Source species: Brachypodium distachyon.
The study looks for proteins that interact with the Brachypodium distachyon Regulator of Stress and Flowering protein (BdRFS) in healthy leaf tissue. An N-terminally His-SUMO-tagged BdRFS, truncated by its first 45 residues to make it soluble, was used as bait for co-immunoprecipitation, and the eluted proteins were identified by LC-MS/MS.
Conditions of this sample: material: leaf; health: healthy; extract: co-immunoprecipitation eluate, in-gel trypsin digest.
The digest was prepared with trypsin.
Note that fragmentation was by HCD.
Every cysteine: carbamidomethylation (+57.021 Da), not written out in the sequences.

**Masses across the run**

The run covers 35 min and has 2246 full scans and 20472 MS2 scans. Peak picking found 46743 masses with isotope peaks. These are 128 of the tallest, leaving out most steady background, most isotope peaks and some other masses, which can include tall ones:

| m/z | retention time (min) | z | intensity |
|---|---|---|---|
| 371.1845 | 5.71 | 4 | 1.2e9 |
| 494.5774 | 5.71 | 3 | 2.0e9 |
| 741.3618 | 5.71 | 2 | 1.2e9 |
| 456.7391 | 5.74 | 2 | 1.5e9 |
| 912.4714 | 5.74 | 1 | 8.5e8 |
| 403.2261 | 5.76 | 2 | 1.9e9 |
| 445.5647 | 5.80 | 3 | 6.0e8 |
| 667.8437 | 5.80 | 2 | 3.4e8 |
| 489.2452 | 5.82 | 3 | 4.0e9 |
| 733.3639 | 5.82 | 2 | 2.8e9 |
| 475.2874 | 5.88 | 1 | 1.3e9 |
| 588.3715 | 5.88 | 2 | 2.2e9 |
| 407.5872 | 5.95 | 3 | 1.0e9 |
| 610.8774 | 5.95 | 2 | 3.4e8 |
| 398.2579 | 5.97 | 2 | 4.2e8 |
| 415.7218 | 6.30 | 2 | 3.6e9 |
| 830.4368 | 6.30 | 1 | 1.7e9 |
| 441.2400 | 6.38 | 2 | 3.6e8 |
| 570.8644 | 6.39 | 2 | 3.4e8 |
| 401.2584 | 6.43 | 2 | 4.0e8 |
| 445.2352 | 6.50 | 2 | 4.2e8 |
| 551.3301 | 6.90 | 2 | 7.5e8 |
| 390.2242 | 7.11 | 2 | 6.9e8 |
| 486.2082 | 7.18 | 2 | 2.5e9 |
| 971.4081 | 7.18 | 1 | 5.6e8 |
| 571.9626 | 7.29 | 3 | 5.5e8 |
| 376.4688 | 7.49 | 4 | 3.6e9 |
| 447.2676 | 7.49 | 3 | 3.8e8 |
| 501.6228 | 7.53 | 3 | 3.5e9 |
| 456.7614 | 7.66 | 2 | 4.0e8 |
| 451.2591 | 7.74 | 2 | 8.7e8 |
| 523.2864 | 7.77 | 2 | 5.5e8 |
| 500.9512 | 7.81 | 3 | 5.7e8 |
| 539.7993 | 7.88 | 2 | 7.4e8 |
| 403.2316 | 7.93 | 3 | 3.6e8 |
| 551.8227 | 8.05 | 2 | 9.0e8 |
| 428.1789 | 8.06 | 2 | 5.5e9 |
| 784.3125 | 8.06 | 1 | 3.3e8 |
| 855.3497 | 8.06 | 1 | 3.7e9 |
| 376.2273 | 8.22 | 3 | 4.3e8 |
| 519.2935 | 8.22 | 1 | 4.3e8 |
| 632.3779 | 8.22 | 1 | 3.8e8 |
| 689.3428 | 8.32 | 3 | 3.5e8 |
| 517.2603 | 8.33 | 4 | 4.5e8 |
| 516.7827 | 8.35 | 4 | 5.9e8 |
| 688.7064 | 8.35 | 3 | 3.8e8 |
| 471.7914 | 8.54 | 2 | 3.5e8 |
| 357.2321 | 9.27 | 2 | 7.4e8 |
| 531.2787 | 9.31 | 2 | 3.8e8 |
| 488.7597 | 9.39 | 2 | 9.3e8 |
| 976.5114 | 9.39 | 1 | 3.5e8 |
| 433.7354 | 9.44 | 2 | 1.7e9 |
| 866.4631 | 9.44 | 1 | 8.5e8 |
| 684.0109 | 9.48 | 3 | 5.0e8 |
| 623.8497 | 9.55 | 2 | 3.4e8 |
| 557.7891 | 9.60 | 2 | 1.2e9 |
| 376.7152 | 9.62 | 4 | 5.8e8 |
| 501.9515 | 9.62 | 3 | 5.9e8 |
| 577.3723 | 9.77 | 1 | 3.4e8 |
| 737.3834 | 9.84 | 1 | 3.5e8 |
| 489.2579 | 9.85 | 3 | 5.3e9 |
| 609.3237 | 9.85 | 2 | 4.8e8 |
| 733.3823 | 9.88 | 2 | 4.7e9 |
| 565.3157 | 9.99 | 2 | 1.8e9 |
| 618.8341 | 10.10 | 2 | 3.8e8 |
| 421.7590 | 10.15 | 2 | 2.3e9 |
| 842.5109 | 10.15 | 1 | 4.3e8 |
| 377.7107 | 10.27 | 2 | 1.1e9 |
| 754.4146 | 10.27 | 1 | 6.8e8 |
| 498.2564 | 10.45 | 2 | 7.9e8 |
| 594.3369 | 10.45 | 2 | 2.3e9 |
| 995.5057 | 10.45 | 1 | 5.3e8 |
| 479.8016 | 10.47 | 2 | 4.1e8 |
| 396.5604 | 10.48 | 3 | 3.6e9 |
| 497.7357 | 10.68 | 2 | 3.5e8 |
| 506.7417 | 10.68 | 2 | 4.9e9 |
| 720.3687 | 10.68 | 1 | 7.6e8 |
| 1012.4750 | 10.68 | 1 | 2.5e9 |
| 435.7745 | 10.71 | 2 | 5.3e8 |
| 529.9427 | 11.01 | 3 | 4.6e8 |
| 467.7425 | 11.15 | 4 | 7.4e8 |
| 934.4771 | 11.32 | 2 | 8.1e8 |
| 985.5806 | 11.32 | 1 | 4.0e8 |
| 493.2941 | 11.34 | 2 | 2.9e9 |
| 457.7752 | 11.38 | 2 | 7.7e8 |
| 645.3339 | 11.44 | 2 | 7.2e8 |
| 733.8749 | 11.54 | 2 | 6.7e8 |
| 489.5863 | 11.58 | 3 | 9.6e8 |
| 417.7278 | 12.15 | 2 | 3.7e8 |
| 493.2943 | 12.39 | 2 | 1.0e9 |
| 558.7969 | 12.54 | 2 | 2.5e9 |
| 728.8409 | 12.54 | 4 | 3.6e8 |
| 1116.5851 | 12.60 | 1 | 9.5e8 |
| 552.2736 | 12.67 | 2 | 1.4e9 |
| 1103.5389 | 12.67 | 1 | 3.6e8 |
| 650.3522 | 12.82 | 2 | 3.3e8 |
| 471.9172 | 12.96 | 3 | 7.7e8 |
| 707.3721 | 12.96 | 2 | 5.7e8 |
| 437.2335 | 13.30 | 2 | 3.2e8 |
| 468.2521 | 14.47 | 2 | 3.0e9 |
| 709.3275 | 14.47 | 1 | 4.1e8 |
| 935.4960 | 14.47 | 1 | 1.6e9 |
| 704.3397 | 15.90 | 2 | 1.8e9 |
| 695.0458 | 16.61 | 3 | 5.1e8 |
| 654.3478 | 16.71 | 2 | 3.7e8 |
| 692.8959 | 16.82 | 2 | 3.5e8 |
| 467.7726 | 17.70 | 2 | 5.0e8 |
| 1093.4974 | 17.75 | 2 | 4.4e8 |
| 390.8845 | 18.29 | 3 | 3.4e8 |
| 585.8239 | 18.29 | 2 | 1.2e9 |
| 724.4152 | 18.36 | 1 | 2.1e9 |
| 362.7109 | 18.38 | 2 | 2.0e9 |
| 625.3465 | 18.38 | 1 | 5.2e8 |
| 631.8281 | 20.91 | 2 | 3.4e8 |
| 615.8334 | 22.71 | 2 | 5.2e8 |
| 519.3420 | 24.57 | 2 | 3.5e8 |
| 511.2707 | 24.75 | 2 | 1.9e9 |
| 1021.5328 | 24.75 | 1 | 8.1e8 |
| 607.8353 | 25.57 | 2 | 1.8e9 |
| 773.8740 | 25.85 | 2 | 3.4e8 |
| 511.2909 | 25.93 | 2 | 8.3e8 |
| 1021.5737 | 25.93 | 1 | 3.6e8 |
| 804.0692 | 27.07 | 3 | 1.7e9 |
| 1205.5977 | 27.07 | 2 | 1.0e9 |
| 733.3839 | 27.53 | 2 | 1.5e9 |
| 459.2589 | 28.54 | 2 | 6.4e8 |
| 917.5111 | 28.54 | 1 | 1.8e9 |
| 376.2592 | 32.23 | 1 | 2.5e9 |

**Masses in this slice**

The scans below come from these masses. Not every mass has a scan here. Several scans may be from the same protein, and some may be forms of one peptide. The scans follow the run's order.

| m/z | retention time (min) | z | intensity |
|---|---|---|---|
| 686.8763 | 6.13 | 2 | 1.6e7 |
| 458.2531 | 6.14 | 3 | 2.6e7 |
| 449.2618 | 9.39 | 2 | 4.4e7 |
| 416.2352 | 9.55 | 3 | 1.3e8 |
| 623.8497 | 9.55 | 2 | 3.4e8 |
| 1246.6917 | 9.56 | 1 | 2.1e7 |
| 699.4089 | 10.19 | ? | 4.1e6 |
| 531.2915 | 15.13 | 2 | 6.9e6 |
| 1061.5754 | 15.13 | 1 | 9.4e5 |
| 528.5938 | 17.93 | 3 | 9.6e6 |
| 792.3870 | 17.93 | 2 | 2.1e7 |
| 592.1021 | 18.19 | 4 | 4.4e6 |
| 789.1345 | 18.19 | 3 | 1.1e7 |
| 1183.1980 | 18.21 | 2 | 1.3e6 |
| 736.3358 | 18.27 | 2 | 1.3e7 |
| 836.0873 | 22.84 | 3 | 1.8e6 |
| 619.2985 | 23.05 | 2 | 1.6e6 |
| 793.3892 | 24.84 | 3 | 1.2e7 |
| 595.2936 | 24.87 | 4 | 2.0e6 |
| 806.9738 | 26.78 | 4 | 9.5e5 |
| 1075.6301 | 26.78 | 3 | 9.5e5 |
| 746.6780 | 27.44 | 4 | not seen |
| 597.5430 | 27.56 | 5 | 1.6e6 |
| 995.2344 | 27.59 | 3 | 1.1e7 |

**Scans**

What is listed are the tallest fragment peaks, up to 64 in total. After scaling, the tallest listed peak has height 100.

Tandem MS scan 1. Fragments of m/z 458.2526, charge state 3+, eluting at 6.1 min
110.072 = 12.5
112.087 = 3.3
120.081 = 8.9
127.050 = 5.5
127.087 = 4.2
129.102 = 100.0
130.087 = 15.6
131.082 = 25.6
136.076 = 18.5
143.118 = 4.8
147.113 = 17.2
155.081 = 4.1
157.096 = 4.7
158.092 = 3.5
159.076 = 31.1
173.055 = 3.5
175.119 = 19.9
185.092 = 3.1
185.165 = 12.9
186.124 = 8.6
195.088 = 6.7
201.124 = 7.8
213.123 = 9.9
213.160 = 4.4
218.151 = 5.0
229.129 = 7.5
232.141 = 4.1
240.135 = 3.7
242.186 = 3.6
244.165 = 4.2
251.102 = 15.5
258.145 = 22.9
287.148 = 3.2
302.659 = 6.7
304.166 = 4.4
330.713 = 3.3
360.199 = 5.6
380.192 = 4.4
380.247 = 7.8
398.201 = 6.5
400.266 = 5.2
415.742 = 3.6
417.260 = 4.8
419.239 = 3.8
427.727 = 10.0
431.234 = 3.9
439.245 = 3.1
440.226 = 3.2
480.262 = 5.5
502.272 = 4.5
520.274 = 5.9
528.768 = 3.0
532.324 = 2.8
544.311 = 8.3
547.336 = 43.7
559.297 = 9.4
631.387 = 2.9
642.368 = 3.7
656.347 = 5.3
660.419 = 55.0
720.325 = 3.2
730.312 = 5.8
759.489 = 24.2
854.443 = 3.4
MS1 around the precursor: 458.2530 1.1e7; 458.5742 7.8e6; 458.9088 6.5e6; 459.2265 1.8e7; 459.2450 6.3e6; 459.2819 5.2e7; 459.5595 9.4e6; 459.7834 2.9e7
Ions assigned: 147.113 [y(1) +K], 218.151 [y(2) +A], 415.742 [y(7)++], 480.262 [y(8)++ +E], 544.311 [y(9)++ +K], 439.245 [y(11)+++ +DL], 173.055 [b(2) +GD], 528.768 [b(9)++], 129.102 [y(1)-H2O], 130.087 [y(1)-NH3], 201.124 [y(2)-NH3], 258.145 [a(3)], 112.087 [Imm-R-NH3]
Possible identities:
1) GDLKEVREEVAK, probability 90%
Source protein: 60S acidic ribosomal protein P0 (LOC104583534, I1I0P9)

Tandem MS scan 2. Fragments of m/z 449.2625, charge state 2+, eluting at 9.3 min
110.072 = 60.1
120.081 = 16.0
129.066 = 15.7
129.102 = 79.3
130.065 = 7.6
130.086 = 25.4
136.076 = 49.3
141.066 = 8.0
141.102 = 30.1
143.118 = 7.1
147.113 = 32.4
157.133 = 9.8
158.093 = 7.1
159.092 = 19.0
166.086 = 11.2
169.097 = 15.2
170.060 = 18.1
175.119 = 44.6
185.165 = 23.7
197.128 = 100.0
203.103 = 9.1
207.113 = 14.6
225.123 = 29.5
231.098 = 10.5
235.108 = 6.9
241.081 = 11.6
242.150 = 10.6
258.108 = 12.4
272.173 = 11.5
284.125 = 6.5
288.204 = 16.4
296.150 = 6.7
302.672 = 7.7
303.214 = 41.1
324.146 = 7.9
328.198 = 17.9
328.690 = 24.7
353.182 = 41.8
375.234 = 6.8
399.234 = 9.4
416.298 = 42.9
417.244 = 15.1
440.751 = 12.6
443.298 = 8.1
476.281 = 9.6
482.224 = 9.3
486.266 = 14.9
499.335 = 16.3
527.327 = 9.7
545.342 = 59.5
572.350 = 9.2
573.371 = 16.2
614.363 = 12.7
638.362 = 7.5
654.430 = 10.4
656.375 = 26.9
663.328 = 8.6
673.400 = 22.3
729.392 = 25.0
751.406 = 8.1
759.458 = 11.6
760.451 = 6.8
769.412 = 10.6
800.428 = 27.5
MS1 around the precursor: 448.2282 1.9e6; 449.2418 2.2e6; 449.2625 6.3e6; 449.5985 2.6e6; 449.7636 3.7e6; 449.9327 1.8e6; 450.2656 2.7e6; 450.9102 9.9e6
Ions assigned: 147.113 [y(1) +K], 303.214 [y(2) +R], 416.298 [y(3) +I], 545.342 [y(4) +E], 673.400 [y(5) +Q], 225.123 [b(2) +(pyro)-QL], 353.182 [b(3) +Q], 482.224 [b(4) +E], 751.406 [b(6) +IR], 129.102 [y(1)-H2O], 130.086 [y(1)-NH3], 527.327 [y(4)-H2O], 656.375 [y(5)-NH3], 328.198 [y(5)-H2O++], 328.690 [y(5)-NH3++], 207.113 [b(2)-H2O], 197.128 [a(2)], 440.751 [prec-NH3++], 242.150 [LQ internal], 258.108 [QE internal], 399.234 [EIR internal]
Possible identities:
1) (pyro)-QLQEIRK, probability 99%
Source protein: 60S acidic ribosomal protein P0 (LOC104583534, I1I0P9)

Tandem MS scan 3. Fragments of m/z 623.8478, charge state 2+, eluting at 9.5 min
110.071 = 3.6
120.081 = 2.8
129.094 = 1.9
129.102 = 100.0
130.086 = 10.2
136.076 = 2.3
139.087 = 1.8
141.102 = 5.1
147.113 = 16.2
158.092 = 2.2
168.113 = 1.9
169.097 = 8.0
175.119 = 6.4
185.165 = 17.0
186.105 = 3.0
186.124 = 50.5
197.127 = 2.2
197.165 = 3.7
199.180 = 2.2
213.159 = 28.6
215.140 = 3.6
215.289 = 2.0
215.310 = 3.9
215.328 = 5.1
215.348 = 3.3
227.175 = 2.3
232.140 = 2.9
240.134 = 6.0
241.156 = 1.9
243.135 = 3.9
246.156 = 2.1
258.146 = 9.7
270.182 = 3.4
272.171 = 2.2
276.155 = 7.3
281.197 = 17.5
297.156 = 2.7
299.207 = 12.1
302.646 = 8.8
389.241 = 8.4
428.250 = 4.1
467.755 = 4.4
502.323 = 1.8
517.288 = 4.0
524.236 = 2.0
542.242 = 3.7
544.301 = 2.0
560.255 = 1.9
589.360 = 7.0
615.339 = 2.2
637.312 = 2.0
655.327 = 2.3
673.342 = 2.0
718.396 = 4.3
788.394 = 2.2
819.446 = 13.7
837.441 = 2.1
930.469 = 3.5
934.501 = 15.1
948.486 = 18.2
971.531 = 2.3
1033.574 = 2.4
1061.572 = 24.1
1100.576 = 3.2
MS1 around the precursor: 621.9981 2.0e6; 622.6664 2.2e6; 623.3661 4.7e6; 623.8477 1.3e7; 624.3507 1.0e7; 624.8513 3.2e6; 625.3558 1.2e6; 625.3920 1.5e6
Ions assigned: 147.113 [y(1) +K], 276.155 [y(2) +E], 389.241 [y(3) +L], 502.323 [y(4) +L], 589.360 [y(5) +S], 718.396 [y(6) +E], 819.446 [y(7) +T], 948.486 [y(8) +E], 1061.572 [y(9) +L], 186.124 [b(2) +GK], 299.207 [b(3) +L], 428.250 [b(4) +E], 971.531 [b(9)], 1100.576 [b(10) +E], 129.102 [y(1)-H2O], 130.086 [y(1)-NH3], 258.146 [y(2)-H2O], 930.469 [y(8)-H2O], 168.113 [b(2)-H2O], 169.097 [b(2)-NH3], 281.197 [b(3)-H2O], 615.339 [prec-NH3++], 199.180 [LL-CO internal], 215.140 [LE-CO internal], 227.175 [LL internal], 243.135 [LE internal]
Possible identities:
1) GKLETESLLEK, probability 99%
Source protein: NAD-dependent epimerase/dehydratase domain-containing protein (LOC100821428, I1IIN2)

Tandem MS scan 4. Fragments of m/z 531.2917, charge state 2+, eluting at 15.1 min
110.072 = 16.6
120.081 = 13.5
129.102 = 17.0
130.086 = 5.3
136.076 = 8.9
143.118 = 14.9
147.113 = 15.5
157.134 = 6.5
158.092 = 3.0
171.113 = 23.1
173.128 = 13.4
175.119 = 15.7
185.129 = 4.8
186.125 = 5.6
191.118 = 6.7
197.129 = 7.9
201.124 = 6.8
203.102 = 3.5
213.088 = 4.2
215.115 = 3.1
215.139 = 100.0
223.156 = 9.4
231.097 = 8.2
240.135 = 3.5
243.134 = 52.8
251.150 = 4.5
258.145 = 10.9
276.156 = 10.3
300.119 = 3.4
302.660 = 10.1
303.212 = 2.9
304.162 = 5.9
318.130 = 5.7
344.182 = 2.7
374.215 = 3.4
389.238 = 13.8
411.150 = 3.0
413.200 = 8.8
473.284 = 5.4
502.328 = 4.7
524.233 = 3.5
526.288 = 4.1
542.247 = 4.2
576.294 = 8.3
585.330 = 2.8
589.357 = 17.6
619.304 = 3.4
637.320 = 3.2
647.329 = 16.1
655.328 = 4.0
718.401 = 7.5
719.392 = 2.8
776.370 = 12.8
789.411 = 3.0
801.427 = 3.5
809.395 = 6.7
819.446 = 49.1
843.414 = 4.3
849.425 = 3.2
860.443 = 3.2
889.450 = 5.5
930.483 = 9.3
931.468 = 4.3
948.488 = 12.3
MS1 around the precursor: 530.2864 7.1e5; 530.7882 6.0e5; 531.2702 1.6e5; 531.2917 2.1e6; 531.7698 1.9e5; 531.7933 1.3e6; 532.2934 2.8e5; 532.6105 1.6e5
Against scan 3, this peptide measures about 185.11 Da lighter. Shared peaks include that scan's y(1), y(2), y(3), y(4), y(5), y(6), y(7) and y(8). Moved by the same mass: that scan's b(4) to 243.134 (b(2) here).
Ions assigned: 147.113 [y(1) +K], 276.156 [y(2) +E], 389.238 [y(3) +L], 502.328 [y(4) +L], 589.357 [y(5) +S], 718.401 [y(6) +E], 819.446 [y(7) +T], 948.488 [y(8) +E], 243.134 [b(2) +LE], 344.182 [b(3) +T], 129.102 [y(1)-H2O], 130.086 [y(1)-NH3], 258.145 [y(2)-H2O], 801.427 [y(7)-H2O], 930.483 [y(8)-H2O], 931.468 [y(8)-NH3], 542.247 [b(5)-H2O], 655.328 [b(6)-H2O], 215.139 [a(2)], 173.128 [SL-CO internal], 201.124 [SL internal], 203.102 [ET-CO internal], 213.088 [ET-H2O internal], 231.097 [ET internal], 300.119 [TES-H2O internal], 318.130 [TES internal]
Possible identities:
1) LETESLLEK, probability 99%
Source protein: NAD-dependent epimerase/dehydratase domain-containing protein (LOC100821428, I1IIN2)

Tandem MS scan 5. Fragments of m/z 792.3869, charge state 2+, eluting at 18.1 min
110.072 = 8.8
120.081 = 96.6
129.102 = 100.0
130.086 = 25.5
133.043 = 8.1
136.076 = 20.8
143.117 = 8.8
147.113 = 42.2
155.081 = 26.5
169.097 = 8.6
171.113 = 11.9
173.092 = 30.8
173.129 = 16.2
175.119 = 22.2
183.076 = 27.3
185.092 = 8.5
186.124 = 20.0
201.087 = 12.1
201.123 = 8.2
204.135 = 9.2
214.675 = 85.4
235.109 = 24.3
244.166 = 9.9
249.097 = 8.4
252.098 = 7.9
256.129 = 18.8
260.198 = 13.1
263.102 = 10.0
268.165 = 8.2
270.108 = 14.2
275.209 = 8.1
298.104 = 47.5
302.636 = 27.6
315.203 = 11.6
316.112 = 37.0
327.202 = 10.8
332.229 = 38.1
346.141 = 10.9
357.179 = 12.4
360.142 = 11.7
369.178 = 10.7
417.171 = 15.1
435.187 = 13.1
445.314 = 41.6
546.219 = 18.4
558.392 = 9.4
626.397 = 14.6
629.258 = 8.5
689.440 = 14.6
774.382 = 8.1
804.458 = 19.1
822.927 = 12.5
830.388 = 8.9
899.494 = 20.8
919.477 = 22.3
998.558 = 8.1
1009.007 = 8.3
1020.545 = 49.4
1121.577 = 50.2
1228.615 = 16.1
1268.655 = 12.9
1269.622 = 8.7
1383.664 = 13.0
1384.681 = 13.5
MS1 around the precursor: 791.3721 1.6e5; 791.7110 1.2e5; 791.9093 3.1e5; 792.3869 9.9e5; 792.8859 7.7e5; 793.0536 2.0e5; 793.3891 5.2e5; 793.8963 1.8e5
Ions assigned: 147.113 [y(1) +K], 275.209 [y(2) +K], 332.229 [y(3) +G], 445.314 [y(4) +L], 558.392 [y(5) +I], 689.440 [y(6) +M], 804.458 [y(7) +D], 919.477 [y(8) +D], 1020.545 [y(9) +T], 1121.577 [y(10) +T], 1268.655 [y(11) +F], 1383.664 [y(12) +D], 201.087 [b(2) +EA], 316.112 [b(3) +D], 129.102 [y(1)-H2O], 130.086 [y(1)-NH3], 315.203 [y(3)-NH3], 183.076 [b(2)-H2O], 298.104 [b(3)-H2O], 546.219 [b(5)-H2O], 173.092 [a(2)], 143.117 [LG-CO internal], 171.113 [LG internal], 186.124 [GK internal], 235.109 [DF-CO internal], 263.102 [DF internal], 435.187 [ADFT internal], 120.081 [Imm-F]
Possible identities:
1) EADFTTDDMILGKK, probability 99%
Source protein: NAD-dependent epimerase/dehydratase domain-containing protein (LOC100821428, I1IIN2)

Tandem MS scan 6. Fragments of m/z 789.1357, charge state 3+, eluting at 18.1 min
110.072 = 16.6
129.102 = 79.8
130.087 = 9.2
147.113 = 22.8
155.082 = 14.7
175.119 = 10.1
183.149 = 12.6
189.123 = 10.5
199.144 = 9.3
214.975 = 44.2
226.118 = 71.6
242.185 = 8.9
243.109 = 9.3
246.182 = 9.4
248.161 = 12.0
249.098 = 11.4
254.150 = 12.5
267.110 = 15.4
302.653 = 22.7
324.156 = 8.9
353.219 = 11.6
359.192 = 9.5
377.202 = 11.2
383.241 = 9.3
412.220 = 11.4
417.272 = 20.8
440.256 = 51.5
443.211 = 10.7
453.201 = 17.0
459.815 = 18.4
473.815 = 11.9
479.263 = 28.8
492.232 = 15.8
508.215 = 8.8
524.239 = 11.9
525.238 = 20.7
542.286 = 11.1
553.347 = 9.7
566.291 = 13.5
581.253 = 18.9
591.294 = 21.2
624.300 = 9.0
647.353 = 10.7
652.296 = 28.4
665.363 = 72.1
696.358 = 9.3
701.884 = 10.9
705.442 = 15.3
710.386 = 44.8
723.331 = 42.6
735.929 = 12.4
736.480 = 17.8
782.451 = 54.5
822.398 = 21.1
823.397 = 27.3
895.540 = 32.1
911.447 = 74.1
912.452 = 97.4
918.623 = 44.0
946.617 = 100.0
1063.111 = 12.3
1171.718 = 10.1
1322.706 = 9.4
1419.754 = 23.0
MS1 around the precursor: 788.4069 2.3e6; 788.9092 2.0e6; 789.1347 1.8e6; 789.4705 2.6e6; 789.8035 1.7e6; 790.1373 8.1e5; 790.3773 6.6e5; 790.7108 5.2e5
Ions assigned: 147.113 [y(1) +K], 246.182 [y(2) +V], 383.241 [y(3) +H], 440.256 [y(4) +G], 553.347 [y(5) +L], 782.451 [y(7) +TQ], 895.540 [y(8) +I], 1322.706 [y(13)], 1419.754 [y(14) +P], 710.386 [y(14)++], 242.185 [b(2) +LK], 736.480 [b(7)], 417.272 [b(8)++ +P], 946.617 [b(9) +I], 473.815 [b(9)++], 1171.718 [b(12) +PGA], 735.929 [b(15)++ +GNQ], 129.102 [y(1)-H2O], 130.087 [y(1)-NH3], 701.884 [y(14)-NH3++], 353.219 [b(4)-NH3], 918.623 [a(9)], 226.118 [PGA internal], 243.109 [AGN internal], 525.238 [PGAGNQ internal], 110.072 [Imm-H]
Possible identities:
1) LKAGRPIPIPGAGNQITQLGHVK, probability 99%
Source protein: NAD-dependent epimerase/dehydratase domain-containing protein (LOC100821428, I1IIN2)

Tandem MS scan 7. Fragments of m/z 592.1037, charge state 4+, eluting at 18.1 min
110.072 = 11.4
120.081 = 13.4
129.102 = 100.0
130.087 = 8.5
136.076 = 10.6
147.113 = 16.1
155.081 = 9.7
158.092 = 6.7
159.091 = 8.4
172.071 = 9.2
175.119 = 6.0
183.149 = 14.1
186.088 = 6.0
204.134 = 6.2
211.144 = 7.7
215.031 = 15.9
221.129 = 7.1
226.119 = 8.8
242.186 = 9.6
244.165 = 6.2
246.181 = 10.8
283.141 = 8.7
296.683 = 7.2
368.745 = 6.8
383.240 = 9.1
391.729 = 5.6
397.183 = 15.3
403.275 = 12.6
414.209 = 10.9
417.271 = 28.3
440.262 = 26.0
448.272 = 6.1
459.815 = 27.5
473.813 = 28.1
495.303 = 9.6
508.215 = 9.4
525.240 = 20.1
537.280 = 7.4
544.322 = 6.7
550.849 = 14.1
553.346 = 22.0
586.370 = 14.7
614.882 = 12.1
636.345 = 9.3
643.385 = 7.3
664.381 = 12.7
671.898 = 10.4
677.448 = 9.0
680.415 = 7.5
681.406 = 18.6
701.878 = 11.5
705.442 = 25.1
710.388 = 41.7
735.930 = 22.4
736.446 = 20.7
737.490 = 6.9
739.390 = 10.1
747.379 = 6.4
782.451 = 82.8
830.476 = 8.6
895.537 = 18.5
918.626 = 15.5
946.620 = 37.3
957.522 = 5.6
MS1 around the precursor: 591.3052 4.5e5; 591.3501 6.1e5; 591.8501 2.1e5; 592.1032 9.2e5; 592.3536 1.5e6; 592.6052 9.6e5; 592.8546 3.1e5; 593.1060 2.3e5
Same neutral mass as scan 6, at another charge and at about the same time. The peaks in common include scan 6's y(1), y(2), y(3), y(4), y(5), y(7), y(8) and y(14)++.
Ions assigned: 147.113 [y(1) +K], 246.181 [y(2) +V], 383.240 [y(3) +H], 440.262 [y(4) +G], 553.346 [y(5) +L], 681.406 [y(6) +Q], 782.451 [y(7) +T], 391.729 [y(7)++], 895.537 [y(8) +I], 448.272 [y(8)++], 710.388 [y(14)++], 242.186 [b(2) +LK], 368.745 [b(7)++], 417.271 [b(8)++ +P], 946.620 [b(9) +I], 473.813 [b(9)++], 550.849 [b(11)++ +PG], 586.370 [b(12)++ +A], 614.882 [b(13)++ +G], 671.898 [b(14)++ +N], 735.930 [b(15)++ +Q], 129.102 [y(1)-H2O], 130.087 [y(1)-NH3], 664.381 [y(6)-NH3], 701.878 [y(14)-NH3++], 918.626 [a(9)], 155.081 [PG internal], 172.071 [GN internal], 183.149 [PI-CO internal], 186.088 [GAG internal], 211.144 [PI internal], 226.119 [PGA internal], 283.141 [PGAG internal], 397.183 [PGAGN internal], 525.240 [PGAGNQ internal], 110.072 [Imm-H]
Possible identities:
1) LKAGRPIPIPGAGNQITQLGHVK, probability 99%
Source protein: NAD-dependent epimerase/dehydratase domain-containing protein (LOC100821428, I1IIN2)

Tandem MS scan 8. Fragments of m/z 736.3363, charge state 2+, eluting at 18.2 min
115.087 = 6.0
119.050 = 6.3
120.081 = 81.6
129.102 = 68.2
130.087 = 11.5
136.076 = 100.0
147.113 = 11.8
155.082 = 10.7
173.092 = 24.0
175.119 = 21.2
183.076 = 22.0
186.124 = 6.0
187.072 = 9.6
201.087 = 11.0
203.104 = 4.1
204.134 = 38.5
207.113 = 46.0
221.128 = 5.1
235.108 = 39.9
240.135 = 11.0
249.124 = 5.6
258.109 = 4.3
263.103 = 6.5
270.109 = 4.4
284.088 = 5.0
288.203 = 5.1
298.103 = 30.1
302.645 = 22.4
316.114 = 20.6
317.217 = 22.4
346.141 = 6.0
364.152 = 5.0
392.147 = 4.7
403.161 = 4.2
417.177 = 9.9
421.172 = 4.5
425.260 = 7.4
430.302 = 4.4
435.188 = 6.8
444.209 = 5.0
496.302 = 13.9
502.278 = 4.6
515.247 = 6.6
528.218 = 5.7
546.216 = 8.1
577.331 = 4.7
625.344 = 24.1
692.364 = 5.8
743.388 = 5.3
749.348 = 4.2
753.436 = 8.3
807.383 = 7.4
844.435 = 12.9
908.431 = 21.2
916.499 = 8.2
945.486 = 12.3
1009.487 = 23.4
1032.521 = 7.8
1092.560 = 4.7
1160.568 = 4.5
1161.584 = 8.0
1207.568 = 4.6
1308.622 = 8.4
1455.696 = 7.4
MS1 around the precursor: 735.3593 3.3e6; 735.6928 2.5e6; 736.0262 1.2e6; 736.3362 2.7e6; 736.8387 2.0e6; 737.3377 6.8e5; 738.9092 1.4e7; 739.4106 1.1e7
Relative to scan 5, this peptide measures about 112.10 Da lighter. Shared peaks include that scan's b(2), b(3) and y(1). Shifted by that mass: scan 5's y(6) to 577.331 (y(5) here), y(7) to 692.364 (y(6) here), y(8) to 807.383 (y(7) here), y(9) to 908.431 (y(8) here), y(10) to 1009.487 (y(9) here).
Ions assigned: 147.113 [y(1) +K], 204.134 [y(2) +G], 317.217 [y(3) +L], 430.302 [y(4) +I], 577.331 [y(5) +M(ox)], 692.364 [y(6) +D], 807.383 [y(7) +D], 908.431 [y(8) +T], 1009.487 [y(9) +T], 201.087 [b(2) +EA], 316.114 [b(3) +D], 129.102 [y(1)-H2O], 130.087 [y(1)-NH3], 186.124 [y(2)-H2O], 743.388 [y(7)-CH4SO], 844.435 [y(8)-CH4SO], 945.486 [y(9)-CH4SO], 1092.560 [y(10)-CH4SO], 183.076 [b(2)-H2O], 298.103 [b(3)-H2O], 546.216 [b(5)-H2O], 173.092 [a(2)], 346.141 [DFT-H2O internal], 364.152 [DFT internal], 435.188 [ADFT internal], 120.081 [Imm-F]
Possible identities:
1) EADFTTDDM(ox)ILGK, probability 99%
Source protein: NAD-dependent epimerase/dehydratase domain-containing protein (LOC100821428, I1IIN2)
Likely interfering peptide: YAADEKAFFEDYKEAHLR (3+, m/z 735.02): 175.119 [y(1)], 235.108 [b(2)], 288.203 [y(2)], 421.172 [b(4)], 425.260 [y(3)], 496.302 [y(4)], 625.344 [y(5)], 749.348 [b(7)], 753.436 [y(6)], 916.499 [y(7)], 1160.568 [y(9)]

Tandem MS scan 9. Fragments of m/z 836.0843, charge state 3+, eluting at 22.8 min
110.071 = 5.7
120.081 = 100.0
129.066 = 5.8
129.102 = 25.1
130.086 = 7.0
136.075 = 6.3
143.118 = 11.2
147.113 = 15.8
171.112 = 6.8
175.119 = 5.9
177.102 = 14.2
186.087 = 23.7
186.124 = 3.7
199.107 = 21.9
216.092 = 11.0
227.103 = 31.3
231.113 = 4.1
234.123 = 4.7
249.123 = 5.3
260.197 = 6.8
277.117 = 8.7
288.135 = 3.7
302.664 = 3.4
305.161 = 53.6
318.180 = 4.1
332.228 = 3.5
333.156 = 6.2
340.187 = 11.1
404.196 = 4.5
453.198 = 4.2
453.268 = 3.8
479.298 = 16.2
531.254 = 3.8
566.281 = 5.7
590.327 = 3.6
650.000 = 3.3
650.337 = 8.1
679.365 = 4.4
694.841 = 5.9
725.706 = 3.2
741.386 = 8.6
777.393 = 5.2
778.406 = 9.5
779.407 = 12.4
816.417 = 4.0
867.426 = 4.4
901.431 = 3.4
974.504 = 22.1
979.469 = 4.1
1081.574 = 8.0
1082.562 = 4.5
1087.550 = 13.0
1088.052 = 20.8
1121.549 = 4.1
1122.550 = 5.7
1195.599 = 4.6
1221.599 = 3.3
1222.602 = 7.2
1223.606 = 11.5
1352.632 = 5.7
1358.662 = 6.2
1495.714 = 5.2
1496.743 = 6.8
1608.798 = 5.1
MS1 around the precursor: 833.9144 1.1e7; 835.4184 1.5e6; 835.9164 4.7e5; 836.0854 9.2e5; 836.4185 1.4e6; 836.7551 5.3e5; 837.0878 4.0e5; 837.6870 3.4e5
Ions assigned: 147.113 [y(1) +K], 332.228 [y(3) +GK], 479.298 [y(4) +F], 741.386 [y(6) +FD], 1081.574 [y(9) +PKD], 1195.599 [y(10) +N], 1358.662 [y(11) +Y], 1495.714 [y(12) +H], 1608.798 [y(13) +I], 974.504 [y(16)++ +PEI], 1087.550 [y(18)++ +PE], 129.066 [b(2) +AG], 186.087 [b(3) +G], 333.156 [b(4) +F], 129.102 [y(1)-H2O], 130.086 [y(1)-NH3], 305.161 [a(4)], 340.187 [PEI internal], 453.198 [PEPE internal], 453.268 [PEII internal], 566.281 [PEPEI internal], 590.327 [PEIIH internal], 679.365 [PEPEII internal], 110.071 [Imm-H], 120.081 [Imm-F], 136.075 [Imm-Y], 1088.052 [y(18)++ iso1]
Possible identities:
1) AGGFPEPEIIHYNPKDFDFGKK, probability 99%
Source protein: NAD-dependent epimerase/dehydratase domain-containing protein (LOC100821428, I1IIN2)

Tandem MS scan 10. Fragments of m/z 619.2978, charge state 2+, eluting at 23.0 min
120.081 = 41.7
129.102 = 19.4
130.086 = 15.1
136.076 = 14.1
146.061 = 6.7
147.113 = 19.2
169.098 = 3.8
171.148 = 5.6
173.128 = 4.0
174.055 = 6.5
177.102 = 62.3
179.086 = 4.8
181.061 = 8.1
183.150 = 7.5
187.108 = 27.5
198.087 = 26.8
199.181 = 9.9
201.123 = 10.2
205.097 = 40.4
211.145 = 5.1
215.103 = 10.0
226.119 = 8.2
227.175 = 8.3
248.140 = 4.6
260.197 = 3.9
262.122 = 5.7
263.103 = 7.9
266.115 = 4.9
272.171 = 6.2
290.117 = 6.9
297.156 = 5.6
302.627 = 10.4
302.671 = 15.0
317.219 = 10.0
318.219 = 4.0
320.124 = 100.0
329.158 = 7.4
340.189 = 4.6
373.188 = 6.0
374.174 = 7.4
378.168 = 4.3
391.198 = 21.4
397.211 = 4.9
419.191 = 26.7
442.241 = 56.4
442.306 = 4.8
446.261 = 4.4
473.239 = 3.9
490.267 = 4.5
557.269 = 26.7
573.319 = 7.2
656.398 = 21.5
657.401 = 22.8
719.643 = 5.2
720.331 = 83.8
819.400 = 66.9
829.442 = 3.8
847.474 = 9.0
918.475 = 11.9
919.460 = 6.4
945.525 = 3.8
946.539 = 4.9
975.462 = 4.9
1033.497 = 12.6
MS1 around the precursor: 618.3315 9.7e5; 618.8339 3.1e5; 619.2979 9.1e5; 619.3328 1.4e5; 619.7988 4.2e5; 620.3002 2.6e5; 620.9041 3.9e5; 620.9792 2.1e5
Ions assigned: 329.158 [y(3) +N(-nh3)GR], 442.241 [y(4) +I], 557.269 [y(5) +D], 720.331 [y(6) +Y], 819.400 [y(7) +V], 918.475 [y(8) +V], 1033.497 [y(9) +D], 205.097 [b(2) +GF], 320.124 [b(3) +D], 419.191 [b(4) +V], 177.102 [a(2)], 391.198 [a(4)], 187.108 [DV-CO internal], 215.103 [DV internal], 263.103 [FD internal], 378.168 [VYD internal], 120.081 [Imm-F], 136.076 [Imm-Y]
Possible identities:
1) GFDVVYDIN(-nh3)GR, probability 65%
Source protein: NAD-dependent epimerase/dehydratase domain-containing protein (LOC100821428, I1IIN2), if the peptide is right

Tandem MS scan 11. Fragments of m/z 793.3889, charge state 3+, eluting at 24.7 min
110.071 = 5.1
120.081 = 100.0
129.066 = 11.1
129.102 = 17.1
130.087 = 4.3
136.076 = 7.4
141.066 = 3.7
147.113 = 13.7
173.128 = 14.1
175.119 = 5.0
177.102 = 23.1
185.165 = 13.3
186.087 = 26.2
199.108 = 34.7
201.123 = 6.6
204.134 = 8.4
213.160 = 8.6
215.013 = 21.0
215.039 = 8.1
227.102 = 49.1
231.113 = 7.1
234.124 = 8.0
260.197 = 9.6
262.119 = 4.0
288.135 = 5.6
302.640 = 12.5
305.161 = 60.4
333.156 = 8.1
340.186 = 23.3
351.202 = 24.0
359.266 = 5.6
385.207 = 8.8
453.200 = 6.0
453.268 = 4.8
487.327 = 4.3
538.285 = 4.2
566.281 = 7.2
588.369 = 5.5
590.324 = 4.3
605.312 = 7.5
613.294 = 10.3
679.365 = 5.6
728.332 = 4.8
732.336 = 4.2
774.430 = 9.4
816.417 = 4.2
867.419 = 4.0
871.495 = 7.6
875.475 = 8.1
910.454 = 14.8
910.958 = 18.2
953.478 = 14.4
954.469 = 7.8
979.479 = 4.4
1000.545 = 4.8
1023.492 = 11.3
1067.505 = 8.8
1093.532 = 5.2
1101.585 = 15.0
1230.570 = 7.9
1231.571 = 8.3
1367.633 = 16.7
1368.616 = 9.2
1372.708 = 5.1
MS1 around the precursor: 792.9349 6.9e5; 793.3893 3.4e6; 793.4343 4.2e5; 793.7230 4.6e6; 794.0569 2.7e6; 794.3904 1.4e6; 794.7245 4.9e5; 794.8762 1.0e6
Relative to scan 9, this peptide measures about 128.09 Da lighter. Shared peaks include scan 9's b(2), b(3), b(4) and y(1). Shifted by that mass: that scan's y(4) to 351.202 (y(3) here), y(6) to 613.294 (y(5) here), y(9) to 953.478 (y(8) here), y(10) to 1067.505 (y(9) here), y(11) to 1230.570 (y(10) here).
Ions assigned: 147.113 [y(1) +K], 204.134 [y(2) +G], 351.202 [y(3) +F], 613.294 [y(5) +FD], 728.332 [y(6) +D], 953.478 [y(8) +PK], 1067.505 [y(9) +N], 1230.570 [y(10) +Y], 1367.633 [y(11) +H], 910.454 [y(15)++], 1023.492 [y(17)++ +PE], 129.066 [b(2) +AG], 186.087 [b(3) +G], 333.156 [b(4) +F], 129.102 [y(1)-H2O], 130.087 [y(1)-NH3], 305.161 [a(4)], 262.119 [GGF internal], 340.186 [PEI internal], 453.200 [PEPE internal], 453.268 [PEII internal], 566.281 [PEPEI internal], 679.365 [PEPEII internal], 110.071 [Imm-H], 120.081 [Imm-F], 136.076 [Imm-Y], 910.958 [y(15)++ iso1], 1231.571 [y(10) iso1]
Possible identities:
1) AGGFPEPEIIHYNPKDFDFGK, probability 99%
Source protein: NAD-dependent epimerase/dehydratase domain-containing protein (LOC100821428, I1IIN2)

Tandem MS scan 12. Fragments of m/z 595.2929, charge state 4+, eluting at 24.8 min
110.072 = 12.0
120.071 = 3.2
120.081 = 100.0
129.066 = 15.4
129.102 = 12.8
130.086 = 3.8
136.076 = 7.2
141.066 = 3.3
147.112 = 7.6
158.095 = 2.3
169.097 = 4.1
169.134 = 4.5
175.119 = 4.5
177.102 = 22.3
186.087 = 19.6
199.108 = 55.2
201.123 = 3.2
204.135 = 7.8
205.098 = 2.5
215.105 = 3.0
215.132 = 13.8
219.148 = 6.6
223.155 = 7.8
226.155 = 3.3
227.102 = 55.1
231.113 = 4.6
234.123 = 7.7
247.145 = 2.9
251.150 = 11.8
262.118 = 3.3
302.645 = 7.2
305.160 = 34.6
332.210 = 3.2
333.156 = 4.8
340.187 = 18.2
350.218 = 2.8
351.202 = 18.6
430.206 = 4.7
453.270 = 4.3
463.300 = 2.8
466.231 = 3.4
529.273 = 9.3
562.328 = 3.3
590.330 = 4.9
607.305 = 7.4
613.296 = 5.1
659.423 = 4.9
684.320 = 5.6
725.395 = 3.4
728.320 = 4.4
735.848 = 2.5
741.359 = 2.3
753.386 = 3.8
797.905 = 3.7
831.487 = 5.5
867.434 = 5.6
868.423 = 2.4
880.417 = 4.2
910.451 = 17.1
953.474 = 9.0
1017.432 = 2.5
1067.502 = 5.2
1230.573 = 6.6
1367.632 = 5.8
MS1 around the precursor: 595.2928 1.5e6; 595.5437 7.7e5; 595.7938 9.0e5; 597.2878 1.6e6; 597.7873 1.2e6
The same neutral mass as scan 11, in a different charge state and at about the same time. Shared peaks include that scan's y(3), y(5), y(6), y(8), y(9), y(10), y(11) and y(15)++.
Ions assigned: 147.112 [y(1) +K], 204.135 [y(2) +G], 351.202 [y(3) +F], 466.231 [y(4) +D], 613.296 [y(5) +F], 728.320 [y(6) +D], 953.474 [y(8) +PK], 1067.502 [y(9) +N], 1230.573 [y(10) +Y], 1367.632 [y(11) +H], 684.320 [y(11)++], 910.451 [y(15)++], 607.305 [y(15)+++], 129.066 [b(2) +AG], 186.087 [b(3) +G], 333.156 [b(4) +F], 430.206 [b(5) +P], 129.102 [y(1)-H2O], 130.086 [y(1)-NH3], 880.417 [b(9)-H2O], 158.095 [a(3)], 305.160 [a(4)], 177.102 [GF-CO internal], 199.108 [PE-CO internal], 205.098 [GF internal], 223.155 [IH-CO internal], 226.155 [PK internal], 227.102 [PE internal], 251.150 [IH internal], 262.118 [GGF internal], 340.187 [PEI internal], 453.270 [PEII internal], 590.330 [PEIIH internal], 753.386 [PEIIHY internal], 110.072 [Imm-H], 120.081 [Imm-F], 136.076 [Imm-Y]
Possible identities:
1) AGGFPEPEIIHYNPKDFDFGK, probability 99%
Source protein: NAD-dependent epimerase/dehydratase domain-containing protein (LOC100821428, I1IIN2)

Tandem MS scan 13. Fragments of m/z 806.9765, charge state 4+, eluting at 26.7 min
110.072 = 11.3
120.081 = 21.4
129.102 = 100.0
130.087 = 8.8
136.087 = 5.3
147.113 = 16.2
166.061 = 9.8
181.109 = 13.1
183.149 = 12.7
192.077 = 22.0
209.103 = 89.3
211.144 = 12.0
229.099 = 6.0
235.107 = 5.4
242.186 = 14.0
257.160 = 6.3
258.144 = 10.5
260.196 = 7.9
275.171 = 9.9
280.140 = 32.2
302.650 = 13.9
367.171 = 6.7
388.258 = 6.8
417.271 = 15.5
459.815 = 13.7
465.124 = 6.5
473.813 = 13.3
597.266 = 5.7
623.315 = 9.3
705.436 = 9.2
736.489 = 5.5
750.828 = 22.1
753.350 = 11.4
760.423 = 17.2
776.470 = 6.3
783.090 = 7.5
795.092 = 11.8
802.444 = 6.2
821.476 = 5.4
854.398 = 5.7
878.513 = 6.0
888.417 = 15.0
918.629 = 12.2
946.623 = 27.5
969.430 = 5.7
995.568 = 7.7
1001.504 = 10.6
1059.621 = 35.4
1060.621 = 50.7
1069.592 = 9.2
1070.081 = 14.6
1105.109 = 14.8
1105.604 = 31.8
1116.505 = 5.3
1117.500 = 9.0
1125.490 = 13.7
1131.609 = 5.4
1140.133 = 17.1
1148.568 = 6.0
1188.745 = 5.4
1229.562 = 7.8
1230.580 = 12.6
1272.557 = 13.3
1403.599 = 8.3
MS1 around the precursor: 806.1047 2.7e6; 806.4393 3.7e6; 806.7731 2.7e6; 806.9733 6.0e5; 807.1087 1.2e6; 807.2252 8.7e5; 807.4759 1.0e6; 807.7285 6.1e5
Relative to scan 7, the neutral mass is about 859.49 Da heavier. Recurring here: that scan's b(2), b(8)++, b(9), b(9)++ and y(1). Shifted by that mass, divided by the ion's charge: that scan's y(7)++ to 821.476 (y(15)++ here), y(14)++ to 1140.133 (y(22)++ here).
Ions assigned: 147.113 [y(1) +K], 260.196 [y(2) +I], 878.513 [y(8)], 821.476 [y(15)++], 1140.133 [y(22)++], 760.423 [y(22)+++], 242.186 [b(2) +LK], 736.489 [b(7)], 417.271 [b(8)++ +P], 946.623 [b(9) +I], 473.813 [b(9)++], 1060.621 [b(21)++], 129.102 [y(1)-H2O], 130.087 [y(1)-NH3], 1131.609 [y(22)-NH3++], 918.629 [a(9)], 257.160 [KAG internal], 110.072 [Imm-H], 120.081 [Imm-F]
Possible identities:
1) LKAGRPIPIPGAGNQITQLGHVKDLATAFIK, probability 90%
Source protein: NAD-dependent epimerase/dehydratase domain-containing protein (LOC100821428, I1IIN2)

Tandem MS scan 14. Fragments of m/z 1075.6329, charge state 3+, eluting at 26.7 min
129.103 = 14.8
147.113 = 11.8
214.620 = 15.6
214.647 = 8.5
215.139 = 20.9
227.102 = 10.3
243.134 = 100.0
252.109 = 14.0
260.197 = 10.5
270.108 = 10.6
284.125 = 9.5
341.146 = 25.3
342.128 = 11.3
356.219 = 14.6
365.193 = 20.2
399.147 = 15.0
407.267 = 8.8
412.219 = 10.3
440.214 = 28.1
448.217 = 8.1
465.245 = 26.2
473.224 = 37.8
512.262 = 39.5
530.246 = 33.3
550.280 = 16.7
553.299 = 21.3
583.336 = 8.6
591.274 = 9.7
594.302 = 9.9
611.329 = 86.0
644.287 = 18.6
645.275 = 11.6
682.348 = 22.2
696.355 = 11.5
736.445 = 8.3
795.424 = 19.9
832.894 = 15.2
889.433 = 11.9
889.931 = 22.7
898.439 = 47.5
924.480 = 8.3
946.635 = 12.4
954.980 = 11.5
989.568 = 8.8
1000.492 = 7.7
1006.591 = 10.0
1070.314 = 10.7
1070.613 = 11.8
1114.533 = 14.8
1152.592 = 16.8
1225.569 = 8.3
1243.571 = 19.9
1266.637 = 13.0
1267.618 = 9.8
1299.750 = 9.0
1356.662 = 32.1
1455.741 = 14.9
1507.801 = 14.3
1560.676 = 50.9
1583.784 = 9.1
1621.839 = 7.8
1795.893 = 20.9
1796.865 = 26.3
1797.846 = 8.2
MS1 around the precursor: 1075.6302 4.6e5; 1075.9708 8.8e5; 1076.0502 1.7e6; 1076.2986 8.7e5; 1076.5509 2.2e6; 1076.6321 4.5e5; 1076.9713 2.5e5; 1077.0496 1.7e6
Same neutral mass as scan 13, at another charge and at about the same time. Shared peaks include that scan's b(9), y(1) and y(2).
Ions assigned: 147.113 [y(1) +K], 260.197 [y(2) +I], 407.267 [y(3) +F], 1006.591 [y(9)], 1299.750 [y(12) +GHV], 946.635 [b(9)], 129.103 [y(1)-H2O], 989.568 [y(9)-NH3]
Possible identities:
1) LKAGRPIPIPGAGNQITQLGHVKDLATAFIK, probability 60%
Source protein: NAD-dependent epimerase/dehydratase domain-containing protein (LOC100821428, I1IIN2), if the peptide is right
Likely interfering peptide: LEIPDGAVLENKDINGPEDL (2+, m/z 1076.05): 243.134 [b(2)], 356.219 [b(3)], 473.224 [y(4)], 530.246 [y(5)], 644.287 [y(6)], 696.355 [b(7)], 795.424 [b(8)], 1000.492 [y(9)], 1114.533 [y(10)], 1356.662 [y(12)], 1455.741 [y(13)], 1507.801 [b(14)], 1621.839 [b(15)]

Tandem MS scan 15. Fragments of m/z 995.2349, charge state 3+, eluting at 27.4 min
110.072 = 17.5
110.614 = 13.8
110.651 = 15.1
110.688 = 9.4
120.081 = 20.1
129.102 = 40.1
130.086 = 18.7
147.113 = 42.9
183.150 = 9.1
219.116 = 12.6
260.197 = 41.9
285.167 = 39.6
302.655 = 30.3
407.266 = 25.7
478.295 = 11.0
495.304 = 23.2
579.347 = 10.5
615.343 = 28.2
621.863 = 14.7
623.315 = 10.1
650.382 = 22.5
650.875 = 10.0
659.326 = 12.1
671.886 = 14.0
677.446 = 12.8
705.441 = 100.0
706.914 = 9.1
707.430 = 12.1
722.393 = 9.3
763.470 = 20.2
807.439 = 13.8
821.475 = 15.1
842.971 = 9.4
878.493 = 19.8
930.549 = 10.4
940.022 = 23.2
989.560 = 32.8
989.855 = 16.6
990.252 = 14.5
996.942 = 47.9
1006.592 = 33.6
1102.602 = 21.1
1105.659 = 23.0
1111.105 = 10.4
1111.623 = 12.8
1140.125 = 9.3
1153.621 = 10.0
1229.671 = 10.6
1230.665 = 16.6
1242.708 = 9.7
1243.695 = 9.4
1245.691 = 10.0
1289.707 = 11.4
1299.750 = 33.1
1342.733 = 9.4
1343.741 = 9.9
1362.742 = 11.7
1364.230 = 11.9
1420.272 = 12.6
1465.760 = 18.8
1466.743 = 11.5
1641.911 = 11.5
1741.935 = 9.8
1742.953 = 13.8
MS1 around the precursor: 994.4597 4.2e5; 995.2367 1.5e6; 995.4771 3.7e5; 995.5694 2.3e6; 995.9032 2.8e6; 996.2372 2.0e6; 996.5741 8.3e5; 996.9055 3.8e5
Against scan 13, this peptide measures about 241.19 Da lighter. Shared peaks include that scan's y(1), y(2), y(8), y(15)++ and y(22)++. Moved by the same mass, divided by the ion's charge: scan 13's b(7) to 495.304 (b(5) here), b(9) to 705.441 (b(7) here), b(21)++ to 940.022 (b(19)++ here).
Ions assigned: 147.113 [y(1) +K], 260.197 [y(2) +I], 407.266 [y(3) +F], 478.295 [y(4) +A], 579.347 [y(5) +T], 650.382 [y(6) +A], 763.470 [y(7) +L], 878.493 [y(8) +D], 1006.592 [y(9) +K], 1105.659 [y(10) +V], 1242.708 [y(11) +H], 621.863 [y(11)++], 1299.750 [y(12) +G], 706.914 [y(13)++ +L], 1641.911 [y(15) +TQ], 821.475 [y(15)++], 1140.125 [y(22)++], 285.167 [b(3) +AGR], 495.304 [b(5) +PI], 705.441 [b(7) +PI], 930.549 [b(10) +PGA], 1229.671 [b(13) +GNQ], 615.343 [b(13)++], 1342.733 [b(14) +I], 671.886 [b(14)++], 722.393 [b(15)++ +T], 842.971 [b(17)++ +QL], 940.022 [b(19)++ +GH], 989.560 [b(20)++ +V], 1111.105 [b(22)++ +KD], 1362.742 [b(27)++], 129.102 [y(1)-H2O], 130.086 [y(1)-NH3], 1102.602 [b(22)-NH3++], 677.446 [a(7)], 110.072 [Imm-H], 120.081 [Imm-F], 1343.741 [b(14) iso1]
Possible identities:
1) AGRPIPIPGAGNQITQLGHVKDLATAFIK, probability 99%
Source protein: NAD-dependent epimerase/dehydratase domain-containing protein (LOC100821428, I1IIN2)

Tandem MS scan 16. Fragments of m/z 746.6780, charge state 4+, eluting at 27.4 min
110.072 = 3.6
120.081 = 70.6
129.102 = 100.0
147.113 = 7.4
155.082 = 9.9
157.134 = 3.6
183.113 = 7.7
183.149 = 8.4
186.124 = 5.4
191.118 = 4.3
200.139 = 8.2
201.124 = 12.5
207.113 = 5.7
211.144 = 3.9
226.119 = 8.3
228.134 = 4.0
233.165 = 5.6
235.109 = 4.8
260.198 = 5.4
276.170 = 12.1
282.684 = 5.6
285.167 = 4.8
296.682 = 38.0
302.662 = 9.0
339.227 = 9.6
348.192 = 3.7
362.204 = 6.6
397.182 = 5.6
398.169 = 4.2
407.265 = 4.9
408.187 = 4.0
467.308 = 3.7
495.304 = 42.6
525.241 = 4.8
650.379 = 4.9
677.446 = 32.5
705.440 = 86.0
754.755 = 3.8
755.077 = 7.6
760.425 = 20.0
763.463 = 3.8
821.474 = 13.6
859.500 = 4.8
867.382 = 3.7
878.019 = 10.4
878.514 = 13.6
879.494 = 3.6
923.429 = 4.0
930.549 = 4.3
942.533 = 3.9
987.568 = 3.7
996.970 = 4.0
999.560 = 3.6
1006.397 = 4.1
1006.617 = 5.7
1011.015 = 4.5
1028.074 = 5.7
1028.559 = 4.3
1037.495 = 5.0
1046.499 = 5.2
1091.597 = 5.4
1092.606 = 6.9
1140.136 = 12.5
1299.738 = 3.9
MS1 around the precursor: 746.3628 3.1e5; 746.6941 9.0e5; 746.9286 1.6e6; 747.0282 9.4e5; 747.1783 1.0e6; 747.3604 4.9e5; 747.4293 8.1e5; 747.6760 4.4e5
Same neutral mass as scan 15, at another charge and at about the same time. The peaks in common include that scan's y(1), y(2), y(3), y(6), y(7), y(12), y(15)++ and y(22)++.
Ions assigned: 147.113 [y(1) +K], 260.198 [y(2) +I], 407.265 [y(3) +F], 650.379 [y(6) +ATA], 763.463 [y(7) +L], 878.514 [y(8) +D], 1299.738 [y(12)], 821.474 [y(15)++ +TQL], 878.019 [y(16)++ +I], 1091.597 [y(21)++], 1140.136 [y(22)++ +P], 760.425 [y(22)+++], 285.167 [b(3) +AGR], 495.304 [b(5) +PI], 296.682 [b(6)++ +P], 705.440 [b(7) +I], 859.500 [b(9) +PG], 930.549 [b(10) +A], 987.568 [b(11) +G], 129.102 [y(1)-H2O], 467.308 [a(5)], 677.446 [a(7)], 155.082 [PG internal], 183.149 [PI-CO internal], 211.144 [PI internal], 226.119 [PGA internal], 397.182 [PGAGN internal], 525.241 [PGAGNQ internal], 110.072 [Imm-H], 120.081 [Imm-F]
Possible identities:
1) AGRPIPIPGAGNQITQLGHVKDLATAFIK, probability 99%
Source protein: NAD-dependent epimerase/dehydratase domain-containing protein (LOC100821428, I1IIN2)

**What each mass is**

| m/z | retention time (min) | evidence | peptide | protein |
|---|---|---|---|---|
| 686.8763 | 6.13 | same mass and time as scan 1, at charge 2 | GDLKEVREEVAK | 60S acidic ribosomal protein P0 (I1I0P9) |
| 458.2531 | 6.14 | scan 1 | GDLKEVREEVAK | 60S acidic ribosomal protein P0 (I1I0P9) |
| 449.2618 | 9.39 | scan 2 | (pyro)-QLQEIRK | 60S acidic ribosomal protein P0 (I1I0P9) |
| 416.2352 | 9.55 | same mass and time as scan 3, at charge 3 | GKLETESLLEK | NAD-dependent epimerase/dehydratase domain-containing protein (I1IIN2) |
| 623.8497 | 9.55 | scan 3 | GKLETESLLEK | NAD-dependent epimerase/dehydratase domain-containing protein (I1IIN2) |
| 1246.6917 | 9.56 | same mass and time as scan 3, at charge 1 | GKLETESLLEK | NAD-dependent epimerase/dehydratase domain-containing protein (I1IIN2) |
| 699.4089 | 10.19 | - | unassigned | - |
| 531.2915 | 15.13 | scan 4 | LETESLLEK | NAD-dependent epimerase/dehydratase domain-containing protein (I1IIN2) |
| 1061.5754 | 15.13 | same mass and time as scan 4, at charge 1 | LETESLLEK | NAD-dependent epimerase/dehydratase domain-containing protein (I1IIN2) |
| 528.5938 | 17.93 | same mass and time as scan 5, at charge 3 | EADFTTDDMILGKK | NAD-dependent epimerase/dehydratase domain-containing protein (I1IIN2) |
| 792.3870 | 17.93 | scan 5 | EADFTTDDMILGKK | NAD-dependent epimerase/dehydratase domain-containing protein (I1IIN2) |
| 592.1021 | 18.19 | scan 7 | LKAGRPIPIPGAGNQITQLGHVK | NAD-dependent epimerase/dehydratase domain-containing protein (I1IIN2) |
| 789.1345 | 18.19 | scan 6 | LKAGRPIPIPGAGNQITQLGHVK | NAD-dependent epimerase/dehydratase domain-containing protein (I1IIN2) |
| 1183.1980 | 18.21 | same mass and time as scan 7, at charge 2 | LKAGRPIPIPGAGNQITQLGHVK | NAD-dependent epimerase/dehydratase domain-containing protein (I1IIN2) |
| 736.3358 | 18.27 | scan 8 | EADFTTDDM(ox)ILGK | NAD-dependent epimerase/dehydratase domain-containing protein (I1IIN2) |
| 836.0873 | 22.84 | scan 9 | AGGFPEPEIIHYNPKDFDFGKK | NAD-dependent epimerase/dehydratase domain-containing protein (I1IIN2) |
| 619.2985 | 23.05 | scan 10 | GFDVVYDIN(-nh3)GR (uncertain) | NAD-dependent epimerase/dehydratase domain-containing protein (I1IIN2), if the peptide is right |
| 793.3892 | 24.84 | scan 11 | AGGFPEPEIIHYNPKDFDFGK | NAD-dependent epimerase/dehydratase domain-containing protein (I1IIN2) |
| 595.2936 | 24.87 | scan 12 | AGGFPEPEIIHYNPKDFDFGK | NAD-dependent epimerase/dehydratase domain-containing protein (I1IIN2) |
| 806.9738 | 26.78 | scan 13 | LKAGRPIPIPGAGNQITQLGHVKDLATAFIK | NAD-dependent epimerase/dehydratase domain-containing protein (I1IIN2) |
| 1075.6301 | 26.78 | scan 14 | LKAGRPIPIPGAGNQITQLGHVKDLATAFIK (uncertain) | NAD-dependent epimerase/dehydratase domain-containing protein (I1IIN2), if the peptide is right |
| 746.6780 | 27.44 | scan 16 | AGRPIPIPGAGNQITQLGHVKDLATAFIK | NAD-dependent epimerase/dehydratase domain-containing protein (I1IIN2) |
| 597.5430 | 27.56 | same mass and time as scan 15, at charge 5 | AGRPIPIPGAGNQITQLGHVKDLATAFIK | NAD-dependent epimerase/dehydratase domain-containing protein (I1IIN2) |
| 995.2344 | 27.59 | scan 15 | AGRPIPIPGAGNQITQLGHVKDLATAFIK | NAD-dependent epimerase/dehydratase domain-containing protein (I1IIN2) |

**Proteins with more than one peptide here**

- Scans 1 and 2: 2 peptides of 60S acidic ribosomal protein P0 (LOC104583534, I1I0P9). These scans cover residues 40-46 and 96-107 of its 321 residues.
- Scans 3, 4, 5, 6, 7, 8, 9, 11, 12, 13, 15 and 16: 9 peptides of NAD-dependent epimerase/dehydratase domain-containing protein (LOC100821428, I1IIN2). These scans cover residues 189-199, 229-259, 291-312 and 361-374 of its 378 residues. Scans 10 and 14 may belong here too.